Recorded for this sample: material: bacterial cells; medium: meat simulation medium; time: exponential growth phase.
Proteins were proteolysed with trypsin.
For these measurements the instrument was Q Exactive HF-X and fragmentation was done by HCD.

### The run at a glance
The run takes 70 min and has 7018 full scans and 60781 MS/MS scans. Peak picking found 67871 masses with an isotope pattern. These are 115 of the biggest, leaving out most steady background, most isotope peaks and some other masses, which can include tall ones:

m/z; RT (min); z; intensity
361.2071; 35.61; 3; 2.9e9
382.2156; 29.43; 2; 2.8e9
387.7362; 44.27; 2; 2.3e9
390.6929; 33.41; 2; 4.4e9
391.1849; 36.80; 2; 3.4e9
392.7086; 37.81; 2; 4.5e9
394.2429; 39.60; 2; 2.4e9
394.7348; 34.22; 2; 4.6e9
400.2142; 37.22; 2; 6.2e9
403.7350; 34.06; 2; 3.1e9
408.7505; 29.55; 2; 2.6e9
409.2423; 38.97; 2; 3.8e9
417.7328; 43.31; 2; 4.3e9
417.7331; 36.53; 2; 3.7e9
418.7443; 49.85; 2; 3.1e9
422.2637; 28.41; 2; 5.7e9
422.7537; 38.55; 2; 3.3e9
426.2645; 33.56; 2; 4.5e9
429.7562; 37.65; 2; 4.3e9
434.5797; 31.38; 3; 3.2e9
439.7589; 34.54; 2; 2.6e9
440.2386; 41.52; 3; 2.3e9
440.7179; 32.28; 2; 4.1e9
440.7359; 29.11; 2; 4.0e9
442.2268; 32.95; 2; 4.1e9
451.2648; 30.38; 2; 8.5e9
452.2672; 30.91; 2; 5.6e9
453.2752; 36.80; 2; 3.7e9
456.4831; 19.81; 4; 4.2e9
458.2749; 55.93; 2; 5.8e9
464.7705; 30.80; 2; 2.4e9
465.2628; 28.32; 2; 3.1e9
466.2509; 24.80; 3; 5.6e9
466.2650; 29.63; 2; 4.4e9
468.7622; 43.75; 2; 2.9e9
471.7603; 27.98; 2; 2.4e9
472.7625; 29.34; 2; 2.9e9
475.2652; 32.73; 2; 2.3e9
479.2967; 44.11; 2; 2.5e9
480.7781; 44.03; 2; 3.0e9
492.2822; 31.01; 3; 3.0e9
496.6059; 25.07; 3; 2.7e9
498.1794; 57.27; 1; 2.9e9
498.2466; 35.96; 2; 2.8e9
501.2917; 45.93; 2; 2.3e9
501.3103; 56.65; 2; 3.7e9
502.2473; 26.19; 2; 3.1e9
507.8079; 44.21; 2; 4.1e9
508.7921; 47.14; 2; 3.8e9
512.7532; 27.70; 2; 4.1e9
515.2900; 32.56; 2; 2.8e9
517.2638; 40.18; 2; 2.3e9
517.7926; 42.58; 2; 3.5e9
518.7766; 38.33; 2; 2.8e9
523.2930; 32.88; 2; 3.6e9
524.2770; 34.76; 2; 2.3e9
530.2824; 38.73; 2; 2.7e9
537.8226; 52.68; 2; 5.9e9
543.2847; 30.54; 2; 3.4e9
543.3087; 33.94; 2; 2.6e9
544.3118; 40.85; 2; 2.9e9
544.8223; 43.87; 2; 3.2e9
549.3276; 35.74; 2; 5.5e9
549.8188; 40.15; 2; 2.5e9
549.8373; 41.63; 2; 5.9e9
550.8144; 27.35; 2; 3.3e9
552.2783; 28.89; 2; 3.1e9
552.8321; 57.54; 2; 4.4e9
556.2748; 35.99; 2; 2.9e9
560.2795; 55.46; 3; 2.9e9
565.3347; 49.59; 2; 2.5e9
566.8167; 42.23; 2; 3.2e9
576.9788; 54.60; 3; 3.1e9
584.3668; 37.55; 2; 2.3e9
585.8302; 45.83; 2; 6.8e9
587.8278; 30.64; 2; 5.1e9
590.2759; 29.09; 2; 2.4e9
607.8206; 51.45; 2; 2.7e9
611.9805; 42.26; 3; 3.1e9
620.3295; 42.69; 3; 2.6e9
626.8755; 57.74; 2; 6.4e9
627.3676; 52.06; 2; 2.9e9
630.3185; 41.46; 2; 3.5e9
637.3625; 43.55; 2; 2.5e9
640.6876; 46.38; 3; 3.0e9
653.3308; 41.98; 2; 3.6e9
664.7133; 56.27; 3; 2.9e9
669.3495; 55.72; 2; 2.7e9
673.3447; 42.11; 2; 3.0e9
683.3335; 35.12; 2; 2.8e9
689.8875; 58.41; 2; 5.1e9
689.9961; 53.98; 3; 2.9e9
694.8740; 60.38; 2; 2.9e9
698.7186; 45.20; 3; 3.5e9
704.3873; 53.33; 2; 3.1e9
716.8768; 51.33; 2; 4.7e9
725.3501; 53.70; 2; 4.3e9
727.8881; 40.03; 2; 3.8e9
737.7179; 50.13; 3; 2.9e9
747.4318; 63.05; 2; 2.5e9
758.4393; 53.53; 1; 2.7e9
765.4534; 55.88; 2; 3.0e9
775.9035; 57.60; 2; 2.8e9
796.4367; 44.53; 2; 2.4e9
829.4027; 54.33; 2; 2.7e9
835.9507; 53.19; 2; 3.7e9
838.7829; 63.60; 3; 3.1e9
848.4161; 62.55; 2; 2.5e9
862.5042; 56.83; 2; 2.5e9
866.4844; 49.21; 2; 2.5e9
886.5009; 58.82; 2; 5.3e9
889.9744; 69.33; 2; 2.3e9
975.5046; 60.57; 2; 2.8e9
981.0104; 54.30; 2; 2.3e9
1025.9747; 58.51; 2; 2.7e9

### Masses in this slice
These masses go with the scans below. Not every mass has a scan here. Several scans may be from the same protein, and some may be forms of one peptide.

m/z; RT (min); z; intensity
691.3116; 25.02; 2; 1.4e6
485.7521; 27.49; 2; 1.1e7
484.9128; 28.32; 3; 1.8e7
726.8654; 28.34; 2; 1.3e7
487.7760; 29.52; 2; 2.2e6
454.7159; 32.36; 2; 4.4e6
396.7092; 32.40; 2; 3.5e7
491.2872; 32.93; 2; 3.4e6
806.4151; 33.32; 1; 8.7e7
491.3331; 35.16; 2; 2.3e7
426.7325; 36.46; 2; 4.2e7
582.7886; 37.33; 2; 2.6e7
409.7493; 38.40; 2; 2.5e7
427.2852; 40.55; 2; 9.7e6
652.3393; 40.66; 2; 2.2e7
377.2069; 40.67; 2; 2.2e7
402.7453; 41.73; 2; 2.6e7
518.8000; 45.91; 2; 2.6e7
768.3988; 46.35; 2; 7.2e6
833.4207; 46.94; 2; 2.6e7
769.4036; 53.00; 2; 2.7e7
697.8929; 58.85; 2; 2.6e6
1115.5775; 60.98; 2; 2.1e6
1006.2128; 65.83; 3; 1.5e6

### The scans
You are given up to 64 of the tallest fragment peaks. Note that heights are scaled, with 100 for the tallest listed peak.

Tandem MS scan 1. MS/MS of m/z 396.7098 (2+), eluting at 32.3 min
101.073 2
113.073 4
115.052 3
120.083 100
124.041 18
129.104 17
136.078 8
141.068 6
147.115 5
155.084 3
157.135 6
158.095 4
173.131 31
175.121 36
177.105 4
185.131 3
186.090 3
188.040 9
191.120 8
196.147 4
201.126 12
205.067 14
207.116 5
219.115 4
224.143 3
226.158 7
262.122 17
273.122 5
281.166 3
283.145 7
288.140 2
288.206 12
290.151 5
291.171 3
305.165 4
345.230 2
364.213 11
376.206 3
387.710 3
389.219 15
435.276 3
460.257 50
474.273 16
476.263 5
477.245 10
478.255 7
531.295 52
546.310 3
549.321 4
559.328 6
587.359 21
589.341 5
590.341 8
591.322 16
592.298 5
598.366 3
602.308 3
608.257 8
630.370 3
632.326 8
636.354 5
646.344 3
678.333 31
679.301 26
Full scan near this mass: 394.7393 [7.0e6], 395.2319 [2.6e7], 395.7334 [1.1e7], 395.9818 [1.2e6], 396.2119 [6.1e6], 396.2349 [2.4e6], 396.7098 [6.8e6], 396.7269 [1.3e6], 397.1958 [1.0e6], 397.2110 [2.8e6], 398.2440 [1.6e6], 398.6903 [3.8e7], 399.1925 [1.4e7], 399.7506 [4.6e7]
Match: GGFAAVDR
Probability correct: 99%
Ions assigned: imm. F = 120.083; y5 = 531.295; y4 = 460.257; y1 = 175.121; b3 = 262.122; y3 = 389.219; FA-CO internal = 191.120; y2 = 290.151; y2-NH3 = 273.122; FA internal = 219.115; y1-NH3 = 158.095; b2 = 115.052

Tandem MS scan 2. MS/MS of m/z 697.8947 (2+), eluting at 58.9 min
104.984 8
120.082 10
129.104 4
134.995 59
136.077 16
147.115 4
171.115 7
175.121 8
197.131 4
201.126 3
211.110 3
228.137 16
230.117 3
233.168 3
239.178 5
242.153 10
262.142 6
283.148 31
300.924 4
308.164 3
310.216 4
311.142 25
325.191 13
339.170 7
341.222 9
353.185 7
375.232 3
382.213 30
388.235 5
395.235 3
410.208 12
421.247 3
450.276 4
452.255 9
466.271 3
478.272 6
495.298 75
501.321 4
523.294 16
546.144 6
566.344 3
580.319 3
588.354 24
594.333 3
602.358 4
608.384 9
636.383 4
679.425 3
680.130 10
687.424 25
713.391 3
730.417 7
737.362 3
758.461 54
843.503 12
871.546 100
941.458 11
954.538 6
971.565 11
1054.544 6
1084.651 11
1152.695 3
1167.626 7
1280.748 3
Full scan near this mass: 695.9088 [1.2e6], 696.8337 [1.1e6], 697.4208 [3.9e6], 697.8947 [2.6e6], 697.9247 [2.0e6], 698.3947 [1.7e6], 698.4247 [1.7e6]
Match: YFIQIQNLIDK
Probability correct: 99%
Ions assigned: a2 = 283.148; b2 = 311.142; imm. Y = 136.077; y7 = 843.503; y9 = 1084.651; y8 = 971.565; imm. F = 120.082; y6 = 730.417; y2 = 262.142; y8-NH3 = 954.538; y1 = 147.115; y1-H2O = 129.104; y5 = 602.358; y6-NH3 = 713.391; y3 = 375.232

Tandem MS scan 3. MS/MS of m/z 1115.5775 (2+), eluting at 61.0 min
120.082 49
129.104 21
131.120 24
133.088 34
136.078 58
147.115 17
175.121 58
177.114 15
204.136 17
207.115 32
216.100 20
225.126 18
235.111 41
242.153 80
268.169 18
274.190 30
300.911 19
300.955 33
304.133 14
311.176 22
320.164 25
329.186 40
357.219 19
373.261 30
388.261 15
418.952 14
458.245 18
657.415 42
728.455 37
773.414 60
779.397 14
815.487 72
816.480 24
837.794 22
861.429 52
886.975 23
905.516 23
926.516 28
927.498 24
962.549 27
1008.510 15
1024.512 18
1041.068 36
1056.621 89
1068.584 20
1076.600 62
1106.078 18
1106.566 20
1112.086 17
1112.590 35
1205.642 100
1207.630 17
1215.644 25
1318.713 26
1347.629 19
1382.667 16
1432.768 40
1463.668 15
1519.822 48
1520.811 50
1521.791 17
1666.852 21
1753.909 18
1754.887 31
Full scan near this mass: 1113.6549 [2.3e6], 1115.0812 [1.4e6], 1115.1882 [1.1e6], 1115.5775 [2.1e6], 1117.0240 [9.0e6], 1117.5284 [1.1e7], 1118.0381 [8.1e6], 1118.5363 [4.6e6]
Match: IQSFSFSNIENFSAGNLVVR picked at isotope +1
Probability correct: 85%
Ions assigned: y11 = 1205.642; b2 = 242.153; y8 = 815.487; y10 = 1076.600; y1 = 175.121; imm. F = 120.082; y14 = 1519.822; y6 = 657.415; SF internal = 235.111; y13 = 1432.768; b3 = 329.186; y7 = 728.455; SF-CO internal = 207.115; y3 = 373.261; y2 = 274.190; y9 = 962.549; y12 = 1318.713; b3-H2O = 311.176; y15 = 1666.852; QS internal = 216.100; parent-NH3++ = 1106.566; parent-H2O++ = 1106.078; y16 = 1753.909; b9 = 1024.512; b4-H2O = 458.245; b2-NH3 = 225.126; b7-H2O = 779.397

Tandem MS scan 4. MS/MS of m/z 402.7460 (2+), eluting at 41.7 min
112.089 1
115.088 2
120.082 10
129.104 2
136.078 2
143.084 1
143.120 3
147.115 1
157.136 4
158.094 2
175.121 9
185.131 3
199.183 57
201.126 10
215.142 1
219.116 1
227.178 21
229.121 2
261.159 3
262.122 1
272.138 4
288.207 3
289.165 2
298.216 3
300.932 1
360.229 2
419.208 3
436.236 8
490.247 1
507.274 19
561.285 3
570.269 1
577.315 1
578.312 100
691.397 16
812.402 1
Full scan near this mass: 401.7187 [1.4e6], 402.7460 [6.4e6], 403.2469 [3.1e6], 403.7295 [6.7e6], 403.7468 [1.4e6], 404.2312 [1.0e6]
Match: LLAAFNR
Probability correct: 99%
Ions assigned: y5 = 578.312; a2 = 199.183; b2 = 227.178; y4 = 507.274; y6 = 691.397; imm. F = 120.082; y1 = 175.121; y3 = 436.236; LA-CO internal = 157.136; y2-NH3 = 272.138; y5-NH3 = 561.285; b3 = 298.216; y3-NH3 = 419.208; LA internal = 185.131; y2 = 289.165; y1-NH3 = 158.094; AA-CO internal = 115.088; AA internal = 143.084; FN internal = 262.122; y4-NH3 = 490.247; AF internal = 219.116; imm. R-NH3 = 112.089

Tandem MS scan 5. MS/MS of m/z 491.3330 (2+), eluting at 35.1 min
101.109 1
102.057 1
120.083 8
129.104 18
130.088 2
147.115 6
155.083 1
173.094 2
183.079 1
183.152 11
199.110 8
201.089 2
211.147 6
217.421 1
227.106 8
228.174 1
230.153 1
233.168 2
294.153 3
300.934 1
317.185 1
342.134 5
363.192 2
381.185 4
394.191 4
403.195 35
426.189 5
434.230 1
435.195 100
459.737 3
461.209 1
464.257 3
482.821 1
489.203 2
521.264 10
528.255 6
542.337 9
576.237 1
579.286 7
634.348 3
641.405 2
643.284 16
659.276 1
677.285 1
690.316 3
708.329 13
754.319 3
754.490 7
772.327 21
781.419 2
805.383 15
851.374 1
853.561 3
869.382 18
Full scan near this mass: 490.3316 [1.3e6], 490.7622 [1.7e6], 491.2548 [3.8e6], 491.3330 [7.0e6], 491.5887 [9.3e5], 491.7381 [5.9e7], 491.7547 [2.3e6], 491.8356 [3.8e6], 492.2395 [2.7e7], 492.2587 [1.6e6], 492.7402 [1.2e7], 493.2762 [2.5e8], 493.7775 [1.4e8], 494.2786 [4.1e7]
Match: KVIVPQGLK
Probability correct: 90%
Ions assigned: y1-H2O = 129.104; y5 = 542.337; y7 = 754.490; b2-NH3 = 211.147; y1 = 147.115; y8 = 853.561; y6 = 641.405; y1-NH3 = 130.088; b2 = 228.174; a1 = 101.109; parent-NH3++ = 482.821
Probably mixed in: EAFISASEK, charge 2, m/z 491.25; its peaks: b2 = 201.089; y3 = 363.192; y4 = 434.230; y5 = 521.264; y6 = 634.348; y7 = 781.419

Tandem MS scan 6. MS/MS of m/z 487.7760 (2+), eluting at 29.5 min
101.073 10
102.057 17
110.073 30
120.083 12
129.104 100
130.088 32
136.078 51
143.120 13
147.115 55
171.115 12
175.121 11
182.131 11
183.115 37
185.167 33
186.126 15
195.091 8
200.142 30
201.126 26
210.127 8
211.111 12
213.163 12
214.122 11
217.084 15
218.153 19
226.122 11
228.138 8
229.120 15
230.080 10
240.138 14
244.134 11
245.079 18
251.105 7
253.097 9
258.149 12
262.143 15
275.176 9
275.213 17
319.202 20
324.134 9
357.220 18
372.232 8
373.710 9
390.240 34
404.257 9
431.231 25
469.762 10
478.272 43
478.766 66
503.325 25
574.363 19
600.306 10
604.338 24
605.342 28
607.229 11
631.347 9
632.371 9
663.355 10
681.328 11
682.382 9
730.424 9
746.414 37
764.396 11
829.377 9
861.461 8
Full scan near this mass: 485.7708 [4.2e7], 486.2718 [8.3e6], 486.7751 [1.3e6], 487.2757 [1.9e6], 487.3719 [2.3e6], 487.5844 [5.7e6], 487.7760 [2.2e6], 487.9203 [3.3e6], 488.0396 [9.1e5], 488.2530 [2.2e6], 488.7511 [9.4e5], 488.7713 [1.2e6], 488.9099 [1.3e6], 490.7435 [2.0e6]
Match: EVNEKSLR
Probability correct: 65%
Ions assigned: parent-H2O++ = 478.766; y6 = 746.414; a2 = 201.126; y4 = 503.325; y3-H2O = 357.220; a1 = 102.057; b2 = 229.120; b2-H2O = 211.111; y1 = 175.121; b5 = 600.306; y5 = 632.371; y6++ = 373.710

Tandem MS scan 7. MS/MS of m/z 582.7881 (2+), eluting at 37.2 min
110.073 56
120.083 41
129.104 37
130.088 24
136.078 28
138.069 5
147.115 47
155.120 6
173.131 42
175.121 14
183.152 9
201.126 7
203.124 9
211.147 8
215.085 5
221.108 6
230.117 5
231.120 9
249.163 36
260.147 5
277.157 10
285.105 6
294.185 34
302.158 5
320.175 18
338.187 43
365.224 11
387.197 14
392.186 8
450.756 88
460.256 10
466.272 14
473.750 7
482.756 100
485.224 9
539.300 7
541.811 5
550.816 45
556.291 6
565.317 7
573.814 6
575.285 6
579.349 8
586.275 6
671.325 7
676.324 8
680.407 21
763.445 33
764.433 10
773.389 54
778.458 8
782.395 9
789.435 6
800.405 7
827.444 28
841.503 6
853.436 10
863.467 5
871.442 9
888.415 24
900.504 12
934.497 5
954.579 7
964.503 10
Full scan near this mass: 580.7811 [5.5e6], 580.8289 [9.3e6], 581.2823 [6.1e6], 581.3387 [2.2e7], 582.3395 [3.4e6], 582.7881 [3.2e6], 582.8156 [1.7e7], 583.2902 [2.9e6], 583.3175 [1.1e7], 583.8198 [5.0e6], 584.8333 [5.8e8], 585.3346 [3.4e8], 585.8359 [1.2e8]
Match: LYDPTDGEVR
Probability correct: 99%
Ions assigned: y7 = 773.389; a2 = 249.163; imm. Y = 136.078; y8 = 888.415; y7++ = 387.197; y1 = 175.121; y4 = 460.256; b2 = 277.157; b3 = 392.186; y5 = 575.285
Probably mixed in: SLHM(ox)TITAFK, charge 2, m/z 582.82; its peaks: y1 = 147.115; b2 = 201.126; y2 = 294.185; b3 = 338.187; y3 = 365.224; y4 = 466.272; b4 = 485.224; b5 = 586.275; y6 = 680.407; b7 = 800.405; y7 = 827.444; b8 = 871.442; y8 = 964.503

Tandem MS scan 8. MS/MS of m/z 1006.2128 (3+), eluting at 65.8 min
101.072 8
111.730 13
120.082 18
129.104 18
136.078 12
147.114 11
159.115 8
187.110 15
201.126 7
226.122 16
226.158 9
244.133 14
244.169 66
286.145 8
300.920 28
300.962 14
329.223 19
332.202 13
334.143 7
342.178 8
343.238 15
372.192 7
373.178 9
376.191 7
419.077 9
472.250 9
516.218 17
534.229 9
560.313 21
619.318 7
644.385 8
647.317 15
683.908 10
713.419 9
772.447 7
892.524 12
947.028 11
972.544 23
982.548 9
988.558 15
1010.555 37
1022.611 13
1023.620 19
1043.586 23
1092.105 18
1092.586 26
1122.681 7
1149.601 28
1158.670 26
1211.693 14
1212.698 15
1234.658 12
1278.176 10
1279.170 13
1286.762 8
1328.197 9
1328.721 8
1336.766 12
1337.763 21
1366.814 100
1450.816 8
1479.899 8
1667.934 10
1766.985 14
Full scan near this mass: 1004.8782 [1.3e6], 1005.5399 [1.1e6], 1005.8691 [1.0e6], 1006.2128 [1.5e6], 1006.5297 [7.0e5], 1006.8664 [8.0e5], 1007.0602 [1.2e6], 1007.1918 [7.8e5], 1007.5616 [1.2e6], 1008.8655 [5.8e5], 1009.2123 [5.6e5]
Match: not identified

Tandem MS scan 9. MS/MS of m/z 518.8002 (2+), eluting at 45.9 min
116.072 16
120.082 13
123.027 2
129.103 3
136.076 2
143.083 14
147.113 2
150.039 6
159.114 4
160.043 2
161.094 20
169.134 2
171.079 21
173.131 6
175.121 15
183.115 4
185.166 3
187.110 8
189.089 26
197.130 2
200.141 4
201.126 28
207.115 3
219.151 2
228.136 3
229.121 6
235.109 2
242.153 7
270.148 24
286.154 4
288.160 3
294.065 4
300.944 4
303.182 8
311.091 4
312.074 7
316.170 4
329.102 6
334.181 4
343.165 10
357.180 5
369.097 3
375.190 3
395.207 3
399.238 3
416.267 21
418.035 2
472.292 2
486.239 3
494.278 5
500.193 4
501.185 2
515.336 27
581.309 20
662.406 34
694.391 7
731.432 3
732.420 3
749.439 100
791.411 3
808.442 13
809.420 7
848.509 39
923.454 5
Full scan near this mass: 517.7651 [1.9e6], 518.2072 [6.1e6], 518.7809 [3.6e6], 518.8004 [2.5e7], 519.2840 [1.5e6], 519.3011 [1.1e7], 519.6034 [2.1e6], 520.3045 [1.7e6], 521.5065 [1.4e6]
Match: STVSFVLQR
Probability correct: 99%
Ions assigned: y6 = 749.439; y7 = 848.509; y5 = 662.406; TV internal = 201.126; y4 = 515.336; b2 = 189.089; b3-H2O = 270.148; y3 = 416.267; b2-H2O = 171.079; a2 = 161.094; y1 = 175.121; imm. F = 120.082; VS internal = 187.110; y2 = 303.182; LQ internal = 242.153; TV-CO internal = 173.131; b4-H2O = 357.180; y2-NH3 = 286.154; VSF internal = 334.181; VSF-H2O internal = 316.170; VS-CO internal = 159.114; TV-H2O internal = 183.115; b3 = 288.160; y3-NH3 = 399.238; y6-H2O = 731.432; b4 = 375.190; SF-CO internal = 207.115; SF internal = 235.109
Probably mixed in: DINLSVYGR, charge 2, m/z 518.78; its peaks: b2 = 229.121; b3 = 343.165; y3 = 395.207; y4 = 494.278; y5 = 581.309; y7 = 808.442

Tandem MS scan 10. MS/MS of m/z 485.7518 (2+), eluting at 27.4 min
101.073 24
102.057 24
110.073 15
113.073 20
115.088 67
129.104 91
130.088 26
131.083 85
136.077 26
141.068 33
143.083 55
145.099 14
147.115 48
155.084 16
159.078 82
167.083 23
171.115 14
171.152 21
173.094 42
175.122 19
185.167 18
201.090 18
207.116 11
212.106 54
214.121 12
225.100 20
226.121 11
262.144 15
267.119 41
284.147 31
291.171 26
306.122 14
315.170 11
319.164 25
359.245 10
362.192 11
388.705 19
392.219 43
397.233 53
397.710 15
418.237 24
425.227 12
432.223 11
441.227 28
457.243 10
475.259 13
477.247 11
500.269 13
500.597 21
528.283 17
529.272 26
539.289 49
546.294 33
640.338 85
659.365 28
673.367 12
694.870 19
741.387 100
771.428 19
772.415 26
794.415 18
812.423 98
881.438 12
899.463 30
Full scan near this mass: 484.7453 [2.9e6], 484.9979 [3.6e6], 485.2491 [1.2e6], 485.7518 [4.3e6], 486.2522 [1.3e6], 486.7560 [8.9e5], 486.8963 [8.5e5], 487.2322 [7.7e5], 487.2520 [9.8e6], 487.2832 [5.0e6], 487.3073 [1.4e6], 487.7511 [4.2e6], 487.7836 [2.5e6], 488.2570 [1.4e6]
Match: ASATTFTGSK
Probability correct: 99%
Ions assigned: y7 = 741.387; y8 = 812.423; y1-H2O = 129.104; a2 = 131.083; y6 = 640.338; b2 = 159.078; b3-H2O = 212.106; y5 = 539.289; y1 = 147.115; y4 = 392.219; AT internal = 173.094; b2-H2O = 141.068; y9 = 899.463; y9-H2O++ = 441.227; y3 = 291.171; y1-NH3 = 130.088; y8-H2O = 794.415; AT-H2O internal = 155.084; y8-H2O++ = 397.710; AT-CO internal = 145.099; y7-H2O++ = 362.192

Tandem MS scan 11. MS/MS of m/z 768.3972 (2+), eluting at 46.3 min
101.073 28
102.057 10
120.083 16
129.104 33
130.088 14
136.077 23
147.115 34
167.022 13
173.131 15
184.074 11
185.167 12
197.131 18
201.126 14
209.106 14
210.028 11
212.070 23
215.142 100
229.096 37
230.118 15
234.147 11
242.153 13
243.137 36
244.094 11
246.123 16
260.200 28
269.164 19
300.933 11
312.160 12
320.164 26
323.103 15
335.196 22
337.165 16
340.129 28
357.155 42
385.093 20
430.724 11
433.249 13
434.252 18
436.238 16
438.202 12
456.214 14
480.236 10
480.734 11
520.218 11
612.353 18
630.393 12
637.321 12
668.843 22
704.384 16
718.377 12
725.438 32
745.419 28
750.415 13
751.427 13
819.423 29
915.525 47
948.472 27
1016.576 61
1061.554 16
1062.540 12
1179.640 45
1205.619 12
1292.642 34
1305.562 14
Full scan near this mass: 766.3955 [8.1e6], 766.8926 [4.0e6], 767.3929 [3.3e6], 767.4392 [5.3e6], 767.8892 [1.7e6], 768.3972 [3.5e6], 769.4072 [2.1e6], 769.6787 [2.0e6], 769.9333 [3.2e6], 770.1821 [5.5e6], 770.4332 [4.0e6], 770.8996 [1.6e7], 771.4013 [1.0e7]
Match: NNQYTGIDQEILK
Probability correct: 99%
Ions assigned: y9 = 1016.576; y8 = 915.525; y10 = 1179.640; b3 = 357.155; b2 = 229.096; y1 = 147.115; y1-H2O = 129.104; b3-NH3 = 340.129; y2 = 260.200; imm. Q = 101.073; y6 = 745.419; b2-NH3 = 212.070; imm. Y = 136.077; y1-NH3 = 130.088; y5 = 630.393; b4 = 520.218; imm. E = 102.057

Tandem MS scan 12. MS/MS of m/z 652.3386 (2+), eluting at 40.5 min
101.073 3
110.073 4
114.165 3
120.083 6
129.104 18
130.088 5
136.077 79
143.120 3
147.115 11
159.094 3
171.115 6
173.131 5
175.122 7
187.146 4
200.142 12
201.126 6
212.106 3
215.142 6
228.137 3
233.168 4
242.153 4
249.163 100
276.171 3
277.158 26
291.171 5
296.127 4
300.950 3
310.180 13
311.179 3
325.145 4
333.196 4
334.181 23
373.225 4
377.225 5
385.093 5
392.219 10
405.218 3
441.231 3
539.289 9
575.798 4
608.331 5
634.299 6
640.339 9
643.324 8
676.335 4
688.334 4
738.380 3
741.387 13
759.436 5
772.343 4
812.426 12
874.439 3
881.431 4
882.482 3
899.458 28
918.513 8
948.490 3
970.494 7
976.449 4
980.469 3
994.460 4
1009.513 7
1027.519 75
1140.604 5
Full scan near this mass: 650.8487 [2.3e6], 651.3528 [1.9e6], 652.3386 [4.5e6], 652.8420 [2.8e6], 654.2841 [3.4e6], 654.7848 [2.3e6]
Relative to scan 10, the neutral mass is about 333.17 Da heavier. Recurring here: that scan's y1, y3, y4, y5, y6, y7, y8 and y9.
Match: YLGASATTFTGSK
Probability correct: 99%
Ions assigned: a2 = 249.163; imm. Y = 136.077; y11 = 1027.519; y9 = 899.458; b2 = 277.158; b3 = 334.181; y1-H2O = 129.104; y7 = 741.387; y8 = 812.426; y1 = 147.115; y4 = 392.219; y6 = 640.339; y5 = 539.289; y11-H2O = 1009.513; y10 = 970.494; LG internal = 171.115; imm. F = 120.083; y1-NH3 = 130.088; a4 = 377.225; y3 = 291.171; y12 = 1140.604; LGA internal = 242.153; y9-H2O++ = 441.231; b4 = 405.218; LG-CO internal = 143.120

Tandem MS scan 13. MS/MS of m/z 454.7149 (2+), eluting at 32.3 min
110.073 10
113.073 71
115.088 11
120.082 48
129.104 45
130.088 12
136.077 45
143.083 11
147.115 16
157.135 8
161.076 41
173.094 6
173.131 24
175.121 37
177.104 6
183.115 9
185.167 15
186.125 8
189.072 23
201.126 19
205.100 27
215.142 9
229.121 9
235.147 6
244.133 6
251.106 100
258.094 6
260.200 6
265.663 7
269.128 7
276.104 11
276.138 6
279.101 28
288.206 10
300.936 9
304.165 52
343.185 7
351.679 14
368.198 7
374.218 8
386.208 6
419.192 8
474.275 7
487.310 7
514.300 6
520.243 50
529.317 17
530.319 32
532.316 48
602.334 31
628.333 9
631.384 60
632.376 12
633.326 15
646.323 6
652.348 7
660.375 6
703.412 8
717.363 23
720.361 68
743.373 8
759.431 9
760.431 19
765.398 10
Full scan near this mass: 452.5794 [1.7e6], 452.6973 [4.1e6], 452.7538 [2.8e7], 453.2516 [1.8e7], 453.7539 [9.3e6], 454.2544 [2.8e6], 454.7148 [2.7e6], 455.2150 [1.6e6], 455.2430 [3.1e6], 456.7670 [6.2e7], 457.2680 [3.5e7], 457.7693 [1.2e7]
Match: GMSITDER
Probability correct: 99%
Ions assigned: y6 = 720.361; y2 = 304.165; y4 = 520.243; a2 = 161.076; y1 = 175.121; b2 = 189.072; y5 = 633.326; y6-H2O++ = 351.679; b3 = 276.104; y3 = 419.192; b3-H2O = 258.094

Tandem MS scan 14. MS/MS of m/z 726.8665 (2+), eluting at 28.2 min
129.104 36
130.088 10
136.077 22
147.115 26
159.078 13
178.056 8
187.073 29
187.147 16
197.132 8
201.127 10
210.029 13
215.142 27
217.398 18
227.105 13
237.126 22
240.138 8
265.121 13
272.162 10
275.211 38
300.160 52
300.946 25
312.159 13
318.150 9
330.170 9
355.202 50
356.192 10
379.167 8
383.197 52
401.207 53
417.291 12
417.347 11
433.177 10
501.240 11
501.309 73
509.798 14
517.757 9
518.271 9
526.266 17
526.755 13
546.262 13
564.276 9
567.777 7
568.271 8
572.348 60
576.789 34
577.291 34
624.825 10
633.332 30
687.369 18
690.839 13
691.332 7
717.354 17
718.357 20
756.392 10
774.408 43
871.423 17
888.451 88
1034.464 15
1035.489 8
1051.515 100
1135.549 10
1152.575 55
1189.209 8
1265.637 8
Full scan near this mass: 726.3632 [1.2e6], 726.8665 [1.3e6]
Match: ADLTYNSDAPEKK picked at isotope +1
Probability correct: 99%
Ions assigned: y9 = 1051.515; y8 = 888.451; y4 = 501.309; y5 = 572.348; y10 = 1152.575; b4 = 401.207; b3 = 300.160; b4-H2O = 383.197; PEK internal = 355.202; y7 = 774.408; y2 = 275.211; y1-H2O = 129.104; y10++ M+1 = 577.291; y10++ = 576.789; y11++ = 633.332; b2 = 187.073; LT internal = 215.142; y1 = 147.115; TY-CO internal = 237.126; imm. Y = 136.077; y6 = 687.369; parent-H2O++ = 717.354; y8-NH3 = 871.423; y9++ = 526.266; LT-CO internal = 187.147; PE internal = 227.105; b5-H2O = 546.262; y12++ = 690.839; TY internal = 265.121; DLT-H2O internal = 312.159; a2 = 159.078; y1-NH3 = 130.088; y11-NH3++ = 624.825; a3 = 272.162; y10-NH3 = 1135.549; y7-H2O = 756.392; b5 = 564.276; y9-NH3++ = 517.757; DLT internal = 330.170; TYN internal = 379.167; y11 = 1265.637; LT-H2O internal = 197.132; y10-NH3++ = 568.271; y10-H2O++ = 567.777

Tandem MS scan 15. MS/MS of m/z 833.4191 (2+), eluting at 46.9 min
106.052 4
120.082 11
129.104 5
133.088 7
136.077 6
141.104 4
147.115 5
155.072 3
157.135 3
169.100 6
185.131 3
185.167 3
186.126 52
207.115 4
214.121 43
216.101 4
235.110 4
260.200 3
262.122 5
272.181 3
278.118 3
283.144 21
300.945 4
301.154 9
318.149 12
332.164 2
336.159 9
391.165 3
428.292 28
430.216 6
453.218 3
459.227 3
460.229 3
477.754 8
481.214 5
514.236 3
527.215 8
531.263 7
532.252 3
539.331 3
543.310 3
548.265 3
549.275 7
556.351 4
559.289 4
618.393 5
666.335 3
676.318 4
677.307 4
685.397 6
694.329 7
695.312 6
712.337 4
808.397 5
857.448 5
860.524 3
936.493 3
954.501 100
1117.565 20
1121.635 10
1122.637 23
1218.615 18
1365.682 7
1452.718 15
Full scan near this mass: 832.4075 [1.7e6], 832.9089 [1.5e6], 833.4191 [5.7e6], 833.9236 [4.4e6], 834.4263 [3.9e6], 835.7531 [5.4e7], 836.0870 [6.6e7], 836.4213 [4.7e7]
Match: NVSFTYPGDEQPALK
Probability correct: 99%
Ions assigned: y9 = 954.501; a2 = 186.126; b2 = 214.121; y4 = 428.292; b3-H2O = 283.144; y10 = 1117.565; y11 = 1218.615; y13 = 1452.718; YPG internal = 318.149; imm. F = 120.082; b3 = 301.154; SFT internal = 336.159; y9++ = 477.754; PGDEQ internal = 527.215; b5 = 549.275; y12 = 1365.682; b5-H2O = 531.263; b6-H2O = 694.329; b4-H2O = 430.216; imm. Y = 136.077; y6 = 685.397; PA internal = 169.100; b6-NH3 = 695.312; y1 = 147.115; y8 = 857.448; y1-H2O = 129.104; SF internal = 235.110; b6 = 712.337; y5 = 556.351; y10++ = 559.289; SF-CO internal = 207.115; PA-CO internal = 141.104; AL-CO internal = 157.135; b5-NH3 = 532.252; y5-NH3 = 539.331; y9-H2O = 936.493; AL internal = 185.131; y2 = 260.200

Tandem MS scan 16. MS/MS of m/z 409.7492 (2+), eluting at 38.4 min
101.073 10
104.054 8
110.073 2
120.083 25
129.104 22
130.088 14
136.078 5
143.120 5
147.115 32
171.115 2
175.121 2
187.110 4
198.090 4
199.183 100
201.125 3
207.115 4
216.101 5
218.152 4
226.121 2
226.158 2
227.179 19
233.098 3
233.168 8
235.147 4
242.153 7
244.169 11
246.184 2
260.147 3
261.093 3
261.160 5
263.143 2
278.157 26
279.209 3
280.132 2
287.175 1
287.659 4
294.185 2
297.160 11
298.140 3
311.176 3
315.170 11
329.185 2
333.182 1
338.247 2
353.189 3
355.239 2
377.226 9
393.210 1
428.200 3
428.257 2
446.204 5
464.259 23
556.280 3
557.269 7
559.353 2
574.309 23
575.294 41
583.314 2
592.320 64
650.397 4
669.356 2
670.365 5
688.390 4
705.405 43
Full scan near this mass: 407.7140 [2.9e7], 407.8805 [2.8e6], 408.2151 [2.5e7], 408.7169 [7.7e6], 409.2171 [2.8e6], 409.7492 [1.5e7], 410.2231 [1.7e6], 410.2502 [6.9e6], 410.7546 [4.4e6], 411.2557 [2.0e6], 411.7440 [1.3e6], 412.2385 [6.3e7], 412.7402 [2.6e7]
Match: LLQSVMK
Probability correct: 99%
Ions assigned: a2 = 199.183; y5 = 592.320; y6 = 705.405; y5-NH3 = 575.294; y1 = 147.115; y2 = 278.157; y4 = 464.259; y5-H2O = 574.309; y1-H2O = 129.104; b2 = 227.179; y1-NH3 = 130.088; QSV internal = 315.170; QSV-H2O internal = 297.160; imm. Q = 101.073; y3 = 377.226; imm. M = 104.054; LQ internal = 242.153; QS internal = 216.101; QS-H2O internal = 198.090; SV internal = 187.110; y5-H2O++ = 287.659; y2-H2O = 260.147; LQS-H2O internal = 311.176; LQS internal = 329.185; b3 = 355.239; LQSV internal = 428.257

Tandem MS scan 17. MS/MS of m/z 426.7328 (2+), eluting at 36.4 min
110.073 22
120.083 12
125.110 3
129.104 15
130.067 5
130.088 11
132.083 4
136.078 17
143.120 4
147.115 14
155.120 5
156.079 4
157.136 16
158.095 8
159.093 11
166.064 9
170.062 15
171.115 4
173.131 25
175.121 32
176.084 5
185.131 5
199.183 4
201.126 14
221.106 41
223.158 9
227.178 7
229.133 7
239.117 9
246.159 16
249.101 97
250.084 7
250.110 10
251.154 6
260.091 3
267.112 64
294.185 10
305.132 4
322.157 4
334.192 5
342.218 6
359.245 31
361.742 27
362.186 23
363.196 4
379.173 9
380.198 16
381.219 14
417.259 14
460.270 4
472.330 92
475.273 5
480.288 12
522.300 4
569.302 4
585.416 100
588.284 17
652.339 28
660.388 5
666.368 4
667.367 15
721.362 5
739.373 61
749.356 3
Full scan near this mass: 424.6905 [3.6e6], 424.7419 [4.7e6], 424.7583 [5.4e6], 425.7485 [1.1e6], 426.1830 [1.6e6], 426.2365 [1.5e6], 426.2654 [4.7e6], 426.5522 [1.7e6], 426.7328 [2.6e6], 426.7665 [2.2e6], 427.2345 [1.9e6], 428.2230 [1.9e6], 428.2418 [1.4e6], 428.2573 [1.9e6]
Match: LSGDVSFK
Probability correct: 99%
Ions assigned: y7 = 739.373; y6 = 652.339; a2 = 173.131; y1-H2O = 129.104; y1 = 147.115; b2 = 201.126; y3 = 381.219; imm. F = 120.083; y4 = 480.288; y1-NH3 = 130.088; y2 = 294.185; y7-H2O = 721.362
Probably mixed in: EHILLAR, charge 2, m/z 426.26; its peaks: y1 = 175.121; y2 = 246.159; b2 = 267.112; y3 = 359.245; b3 = 380.198; y4 = 472.330; y5 = 585.416

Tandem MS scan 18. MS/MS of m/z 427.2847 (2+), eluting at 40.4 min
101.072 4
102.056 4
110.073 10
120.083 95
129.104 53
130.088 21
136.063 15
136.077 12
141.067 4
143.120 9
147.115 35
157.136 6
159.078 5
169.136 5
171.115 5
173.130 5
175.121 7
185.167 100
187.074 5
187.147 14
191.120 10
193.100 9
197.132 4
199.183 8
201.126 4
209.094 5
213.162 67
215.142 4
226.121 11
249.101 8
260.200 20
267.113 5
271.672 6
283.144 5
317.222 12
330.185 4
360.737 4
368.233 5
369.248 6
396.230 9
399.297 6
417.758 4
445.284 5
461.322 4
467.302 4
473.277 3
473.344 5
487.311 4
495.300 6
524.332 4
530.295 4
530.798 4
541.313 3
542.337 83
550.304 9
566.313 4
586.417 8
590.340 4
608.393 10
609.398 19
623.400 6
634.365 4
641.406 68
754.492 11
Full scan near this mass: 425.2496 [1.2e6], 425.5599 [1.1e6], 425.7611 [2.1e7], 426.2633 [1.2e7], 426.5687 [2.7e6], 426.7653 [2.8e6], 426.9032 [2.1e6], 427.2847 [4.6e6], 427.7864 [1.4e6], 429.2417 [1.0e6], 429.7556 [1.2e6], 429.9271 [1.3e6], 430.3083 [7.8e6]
Compared with scan 5, the neutral mass is about 128.10 Da lighter. Recurring here: that scan's y1, y5, y6 and y7.
Match: VIVPQGLK
Probability correct: 99%
Ions assigned: a2 = 185.167; y5 = 542.337; y6 = 641.406; b2 = 213.162; y1-H2O = 129.104; y1 = 147.115; y1-NH3 = 130.088; y2 = 260.200; y3 = 317.222; y7 = 754.492; PQ internal = 226.121; GL-CO internal = 143.120; PQGL internal = 396.230; y5++ = 271.672; VP-CO internal = 169.136; PQG internal = 283.144; GL internal = 171.115; y4 = 445.284; VP internal = 197.132; imm. Q = 101.072

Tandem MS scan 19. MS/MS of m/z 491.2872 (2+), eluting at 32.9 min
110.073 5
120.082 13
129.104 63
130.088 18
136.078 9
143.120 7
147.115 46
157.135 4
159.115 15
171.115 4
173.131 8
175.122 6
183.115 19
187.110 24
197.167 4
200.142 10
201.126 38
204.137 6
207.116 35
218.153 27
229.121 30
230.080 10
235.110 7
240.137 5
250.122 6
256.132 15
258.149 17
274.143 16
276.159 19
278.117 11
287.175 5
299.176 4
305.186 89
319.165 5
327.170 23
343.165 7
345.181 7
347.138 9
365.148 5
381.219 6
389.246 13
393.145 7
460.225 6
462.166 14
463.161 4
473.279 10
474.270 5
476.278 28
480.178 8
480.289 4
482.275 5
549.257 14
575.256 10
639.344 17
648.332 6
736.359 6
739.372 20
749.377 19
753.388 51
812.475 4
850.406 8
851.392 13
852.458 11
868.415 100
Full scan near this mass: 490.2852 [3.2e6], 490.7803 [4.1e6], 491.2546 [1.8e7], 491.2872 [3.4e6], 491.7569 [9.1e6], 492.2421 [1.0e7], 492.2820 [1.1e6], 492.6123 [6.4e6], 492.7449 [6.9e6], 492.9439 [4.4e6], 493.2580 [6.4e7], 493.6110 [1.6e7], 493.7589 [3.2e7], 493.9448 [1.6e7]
Match: KLSGDVSFK picked at isotope +1
Probability correct: 75%
Ions assigned: y1-H2O = 129.104; y1 = 147.115; y7 = 739.372; y1-NH3 = 130.088; imm. F = 120.082; y8 = 852.458; y3 = 381.219; y4 = 480.289

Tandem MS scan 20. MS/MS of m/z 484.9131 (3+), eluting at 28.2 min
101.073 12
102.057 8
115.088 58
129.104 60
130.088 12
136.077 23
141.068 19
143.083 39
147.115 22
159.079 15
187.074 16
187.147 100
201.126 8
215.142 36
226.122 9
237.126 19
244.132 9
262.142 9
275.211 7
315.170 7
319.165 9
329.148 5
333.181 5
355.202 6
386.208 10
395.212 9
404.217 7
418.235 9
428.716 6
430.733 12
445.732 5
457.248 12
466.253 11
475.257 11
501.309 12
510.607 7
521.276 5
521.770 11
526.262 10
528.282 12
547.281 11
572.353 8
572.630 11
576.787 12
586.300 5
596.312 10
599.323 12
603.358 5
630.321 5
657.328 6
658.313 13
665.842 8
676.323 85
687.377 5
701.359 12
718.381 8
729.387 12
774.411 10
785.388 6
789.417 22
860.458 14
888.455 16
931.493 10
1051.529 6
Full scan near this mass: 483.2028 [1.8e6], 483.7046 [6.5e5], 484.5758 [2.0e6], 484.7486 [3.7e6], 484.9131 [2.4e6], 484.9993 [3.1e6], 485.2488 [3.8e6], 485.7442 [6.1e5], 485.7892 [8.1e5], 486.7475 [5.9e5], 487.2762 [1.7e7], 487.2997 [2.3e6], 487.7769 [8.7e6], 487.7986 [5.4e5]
Match: ADLTYNSDAPEKK picked at isotope +1
Probability correct: 99%
Ions assigned: y1-H2O = 129.104; imm. Y = 136.077; y1 = 147.115; b2 = 187.074; y8 = 888.455; a2 = 159.079; y4 = 501.309; y10++ = 576.787; y1-NH3 = 130.088; y7 = 774.411; y9++ = 526.262; imm. E = 102.057; y5 = 572.353; y2 = 275.211; y6 = 687.377

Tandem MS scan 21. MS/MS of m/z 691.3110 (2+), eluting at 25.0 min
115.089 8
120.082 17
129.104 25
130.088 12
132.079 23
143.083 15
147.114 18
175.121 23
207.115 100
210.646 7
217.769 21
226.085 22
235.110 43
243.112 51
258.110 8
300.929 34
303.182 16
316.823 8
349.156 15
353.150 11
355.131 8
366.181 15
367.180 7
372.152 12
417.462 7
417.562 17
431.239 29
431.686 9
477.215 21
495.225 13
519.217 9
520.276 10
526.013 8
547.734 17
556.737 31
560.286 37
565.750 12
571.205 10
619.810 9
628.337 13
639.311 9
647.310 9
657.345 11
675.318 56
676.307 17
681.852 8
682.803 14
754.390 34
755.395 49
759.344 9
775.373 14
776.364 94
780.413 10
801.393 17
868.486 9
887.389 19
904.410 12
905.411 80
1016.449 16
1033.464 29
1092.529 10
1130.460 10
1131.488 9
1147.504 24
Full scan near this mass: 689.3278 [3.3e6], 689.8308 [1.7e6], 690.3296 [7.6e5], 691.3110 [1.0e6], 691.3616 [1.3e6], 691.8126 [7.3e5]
Match: SFNQETN(deam)EQQR
Probability correct: 99%
Ions assigned: a2 = 207.115; y6 = 776.364; y7 = 905.411; y5 = 675.318; NQ internal = 243.112; b2 = 235.110; y4 = 560.286; y3 = 431.239; y8 = 1033.464; y9 = 1147.504; y1 = 175.121; b4 = 477.215; y7-H2O = 887.389; imm. F = 120.082; y8-NH3 = 1016.449; y2 = 303.182; b3 = 349.156; parent-NH3++ = 682.803; y9-NH3++ = 565.750; y6-NH3 = 759.344; QE internal = 258.110

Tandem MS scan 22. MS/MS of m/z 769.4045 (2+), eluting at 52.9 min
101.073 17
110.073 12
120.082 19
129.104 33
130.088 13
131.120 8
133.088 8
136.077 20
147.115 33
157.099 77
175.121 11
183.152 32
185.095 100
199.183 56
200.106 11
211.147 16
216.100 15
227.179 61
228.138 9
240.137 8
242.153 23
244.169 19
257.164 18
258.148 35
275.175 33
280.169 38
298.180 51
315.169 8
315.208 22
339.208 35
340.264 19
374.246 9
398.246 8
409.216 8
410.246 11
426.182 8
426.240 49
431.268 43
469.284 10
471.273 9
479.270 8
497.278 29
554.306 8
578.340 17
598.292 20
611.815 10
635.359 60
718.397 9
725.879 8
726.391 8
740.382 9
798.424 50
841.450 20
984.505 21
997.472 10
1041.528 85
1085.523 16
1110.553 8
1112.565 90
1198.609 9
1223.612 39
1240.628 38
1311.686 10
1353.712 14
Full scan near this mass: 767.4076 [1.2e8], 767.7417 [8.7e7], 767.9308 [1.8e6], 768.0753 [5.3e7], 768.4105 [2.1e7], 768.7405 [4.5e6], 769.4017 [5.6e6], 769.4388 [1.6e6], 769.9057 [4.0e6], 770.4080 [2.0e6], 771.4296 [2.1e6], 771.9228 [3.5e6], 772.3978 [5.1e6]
Match: SPIQAGWYGFGVQK
Probability correct: 99%
Ions assigned: b2 = 185.095; y10 = 1112.565; y9 = 1041.528; a2 = 157.099; y6 = 635.359; b3 = 298.180; y7 = 798.424; b4 = 426.240; y4 = 431.268; b3-H2O = 280.169; y11 = 1240.628; y2-NH3 = 258.148; PIQ internal = 339.208; y2 = 275.175; y1-H2O = 129.104; y1 = 147.115; PI-CO internal = 183.152; b5 = 497.278; IQ internal = 242.153; y8 = 984.505; imm. Y = 136.077; imm. F = 120.082; y2-H2O = 257.164; y5 = 578.340; imm. Q = 101.073; PI internal = 211.147; y12 = 1353.712; y1-NH3 = 130.088; PIQA internal = 410.246; QA internal = 200.106; a5 = 469.284; VQ internal = 228.138; y3 = 374.246; b7 = 740.382; b5-H2O = 479.270; b6 = 554.306; a4 = 398.246; b4-NH3 = 409.216

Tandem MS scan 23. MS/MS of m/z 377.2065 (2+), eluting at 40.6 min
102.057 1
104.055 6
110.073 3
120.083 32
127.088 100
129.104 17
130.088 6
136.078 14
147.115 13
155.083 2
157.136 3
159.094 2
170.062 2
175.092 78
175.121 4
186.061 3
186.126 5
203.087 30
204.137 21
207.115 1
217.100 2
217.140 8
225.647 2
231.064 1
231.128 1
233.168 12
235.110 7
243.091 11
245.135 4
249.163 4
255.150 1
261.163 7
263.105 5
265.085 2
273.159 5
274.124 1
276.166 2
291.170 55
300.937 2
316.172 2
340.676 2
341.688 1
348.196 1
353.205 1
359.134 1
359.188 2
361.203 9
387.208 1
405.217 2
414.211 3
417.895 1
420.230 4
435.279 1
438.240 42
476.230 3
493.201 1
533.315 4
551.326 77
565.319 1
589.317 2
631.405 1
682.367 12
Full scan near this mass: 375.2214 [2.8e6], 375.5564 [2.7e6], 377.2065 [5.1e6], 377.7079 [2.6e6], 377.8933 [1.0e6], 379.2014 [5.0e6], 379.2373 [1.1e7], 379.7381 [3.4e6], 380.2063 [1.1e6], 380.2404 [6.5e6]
Match: AMLFSGK
Probability correct: 99%
Ions assigned: a2 = 175.092; y5 = 551.326; y3 = 291.170; y4 = 438.240; imm. F = 120.083; b2 = 203.087; y2 = 204.137; y1-H2O = 129.104; y1 = 147.115; LF-CO internal = 233.168; y6 = 682.367; ML-CO internal = 217.140; LF internal = 261.163; FS internal = 235.110; imm. M = 104.055; y1-NH3 = 130.088; y2-H2O = 186.126; y3-H2O = 273.159; y4-H2O = 420.230; y5-H2O = 533.315; ML internal = 245.135; b3 = 316.172; y5++ = 276.166; LFSG internal = 405.217; FS-H2O internal = 217.100; LFS internal = 348.196; y6++ = 341.688; FS-CO internal = 207.115

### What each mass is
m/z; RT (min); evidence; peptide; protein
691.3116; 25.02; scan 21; SFNQETN(deam)EQQR; ABC transporter ATP-binding protein (A0AB35FXC8)
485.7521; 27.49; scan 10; ASATTFTGSK; a variant or close relative of ABC transporter substrate-binding protein/permease (A0ABS7V4F1)
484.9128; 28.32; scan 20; ADLTYNSDAPEKK picked at isotope +1; ABC transporter ATP-binding protein (A0AB35FXC8)
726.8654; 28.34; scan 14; ADLTYNSDAPEKK picked at isotope +1; ABC transporter ATP-binding protein (A0AB35FXC8)
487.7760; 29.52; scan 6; EVNEKSLR (uncertain); ABC transporter ATP-binding protein (A0AB35FXC8), if the peptide is right
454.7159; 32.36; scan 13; GMSITDER; ABC transporter substrate-binding protein/permease (A0ABS7V4F1)
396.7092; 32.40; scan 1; GGFAAVDR; ABC transporter substrate-binding protein/permease (A0ABS7V4F1)
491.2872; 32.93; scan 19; KLSGDVSFK picked at isotope +1 (uncertain); ABC transporter ATP-binding protein (A0AB35FXC8), if the peptide is right
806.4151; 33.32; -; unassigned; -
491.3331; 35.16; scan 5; KVIVPQGLK; ABC transporter substrate-binding protein/permease (A0ABS7V4F1)
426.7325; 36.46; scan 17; LSGDVSFK; ABC transporter ATP-binding protein (A0AB35FXC8)
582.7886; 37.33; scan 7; LYDPTDGEVR; ABC transporter ATP-binding protein (A0AB35FXC8)
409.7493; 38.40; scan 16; LLQSVMK; ABC transporter ATP-binding protein (A0AB35FXC8)
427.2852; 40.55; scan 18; VIVPQGLK; ABC transporter substrate-binding protein/permease (A0ABS7V4F1)
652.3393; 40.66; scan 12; YLGASATTFTGSK; a variant or close relative of ABC transporter substrate-binding protein/permease (A0ABS7V4F1)
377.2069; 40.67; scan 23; AMLFSGK; ABC transporter ATP-binding protein (A0AB35FXC8)
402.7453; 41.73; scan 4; LLAAFNR; ABC transporter substrate-binding protein/permease (A0ABS7V4F1)
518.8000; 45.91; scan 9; STVSFVLQR; ABC transporter ATP-binding protein (A0AB35FXC8)
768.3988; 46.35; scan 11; NNQYTGIDQEILK; ABC transporter substrate-binding protein/permease (A0ABS7V4F1)
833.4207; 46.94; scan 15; NVSFTYPGDEQPALK; ABC transporter ATP-binding protein (A0AB35FXC8)
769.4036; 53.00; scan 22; SPIQAGWYGFGVQK; ABC transporter substrate-binding protein/permease (A0ABS7V4F1)
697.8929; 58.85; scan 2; YFIQIQNLIDK; ABC transporter ATP-binding protein (A0AB35FXC8)
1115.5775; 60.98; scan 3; IQSFSFSNIENFSAGNLVVR picked at isotope +1; ABC transporter ATP-binding protein (A0AB35FXC8)
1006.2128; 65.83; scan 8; unassigned; -

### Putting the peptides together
- Scans 1, 4, 5, 10, 11, 12, 13, 18 and 22: 9 peptides of ABC transporter substrate-binding protein/permease (KIJ07_05265, A0ABS7V4F1) or of its close relatives.
- Scans 2, 3, 7, 9, 14, 15, 16, 17, 20, 21 and 23: 10 peptides of ABC transporter ATP-binding protein (KII88_01765, A0AB35FXC8). These scans cover residues 35-41, 95-114, 179-189, 206-216, 313-348, 380-389 and 405-420 of its 572 residues. Scans 6 and 19 may belong here too.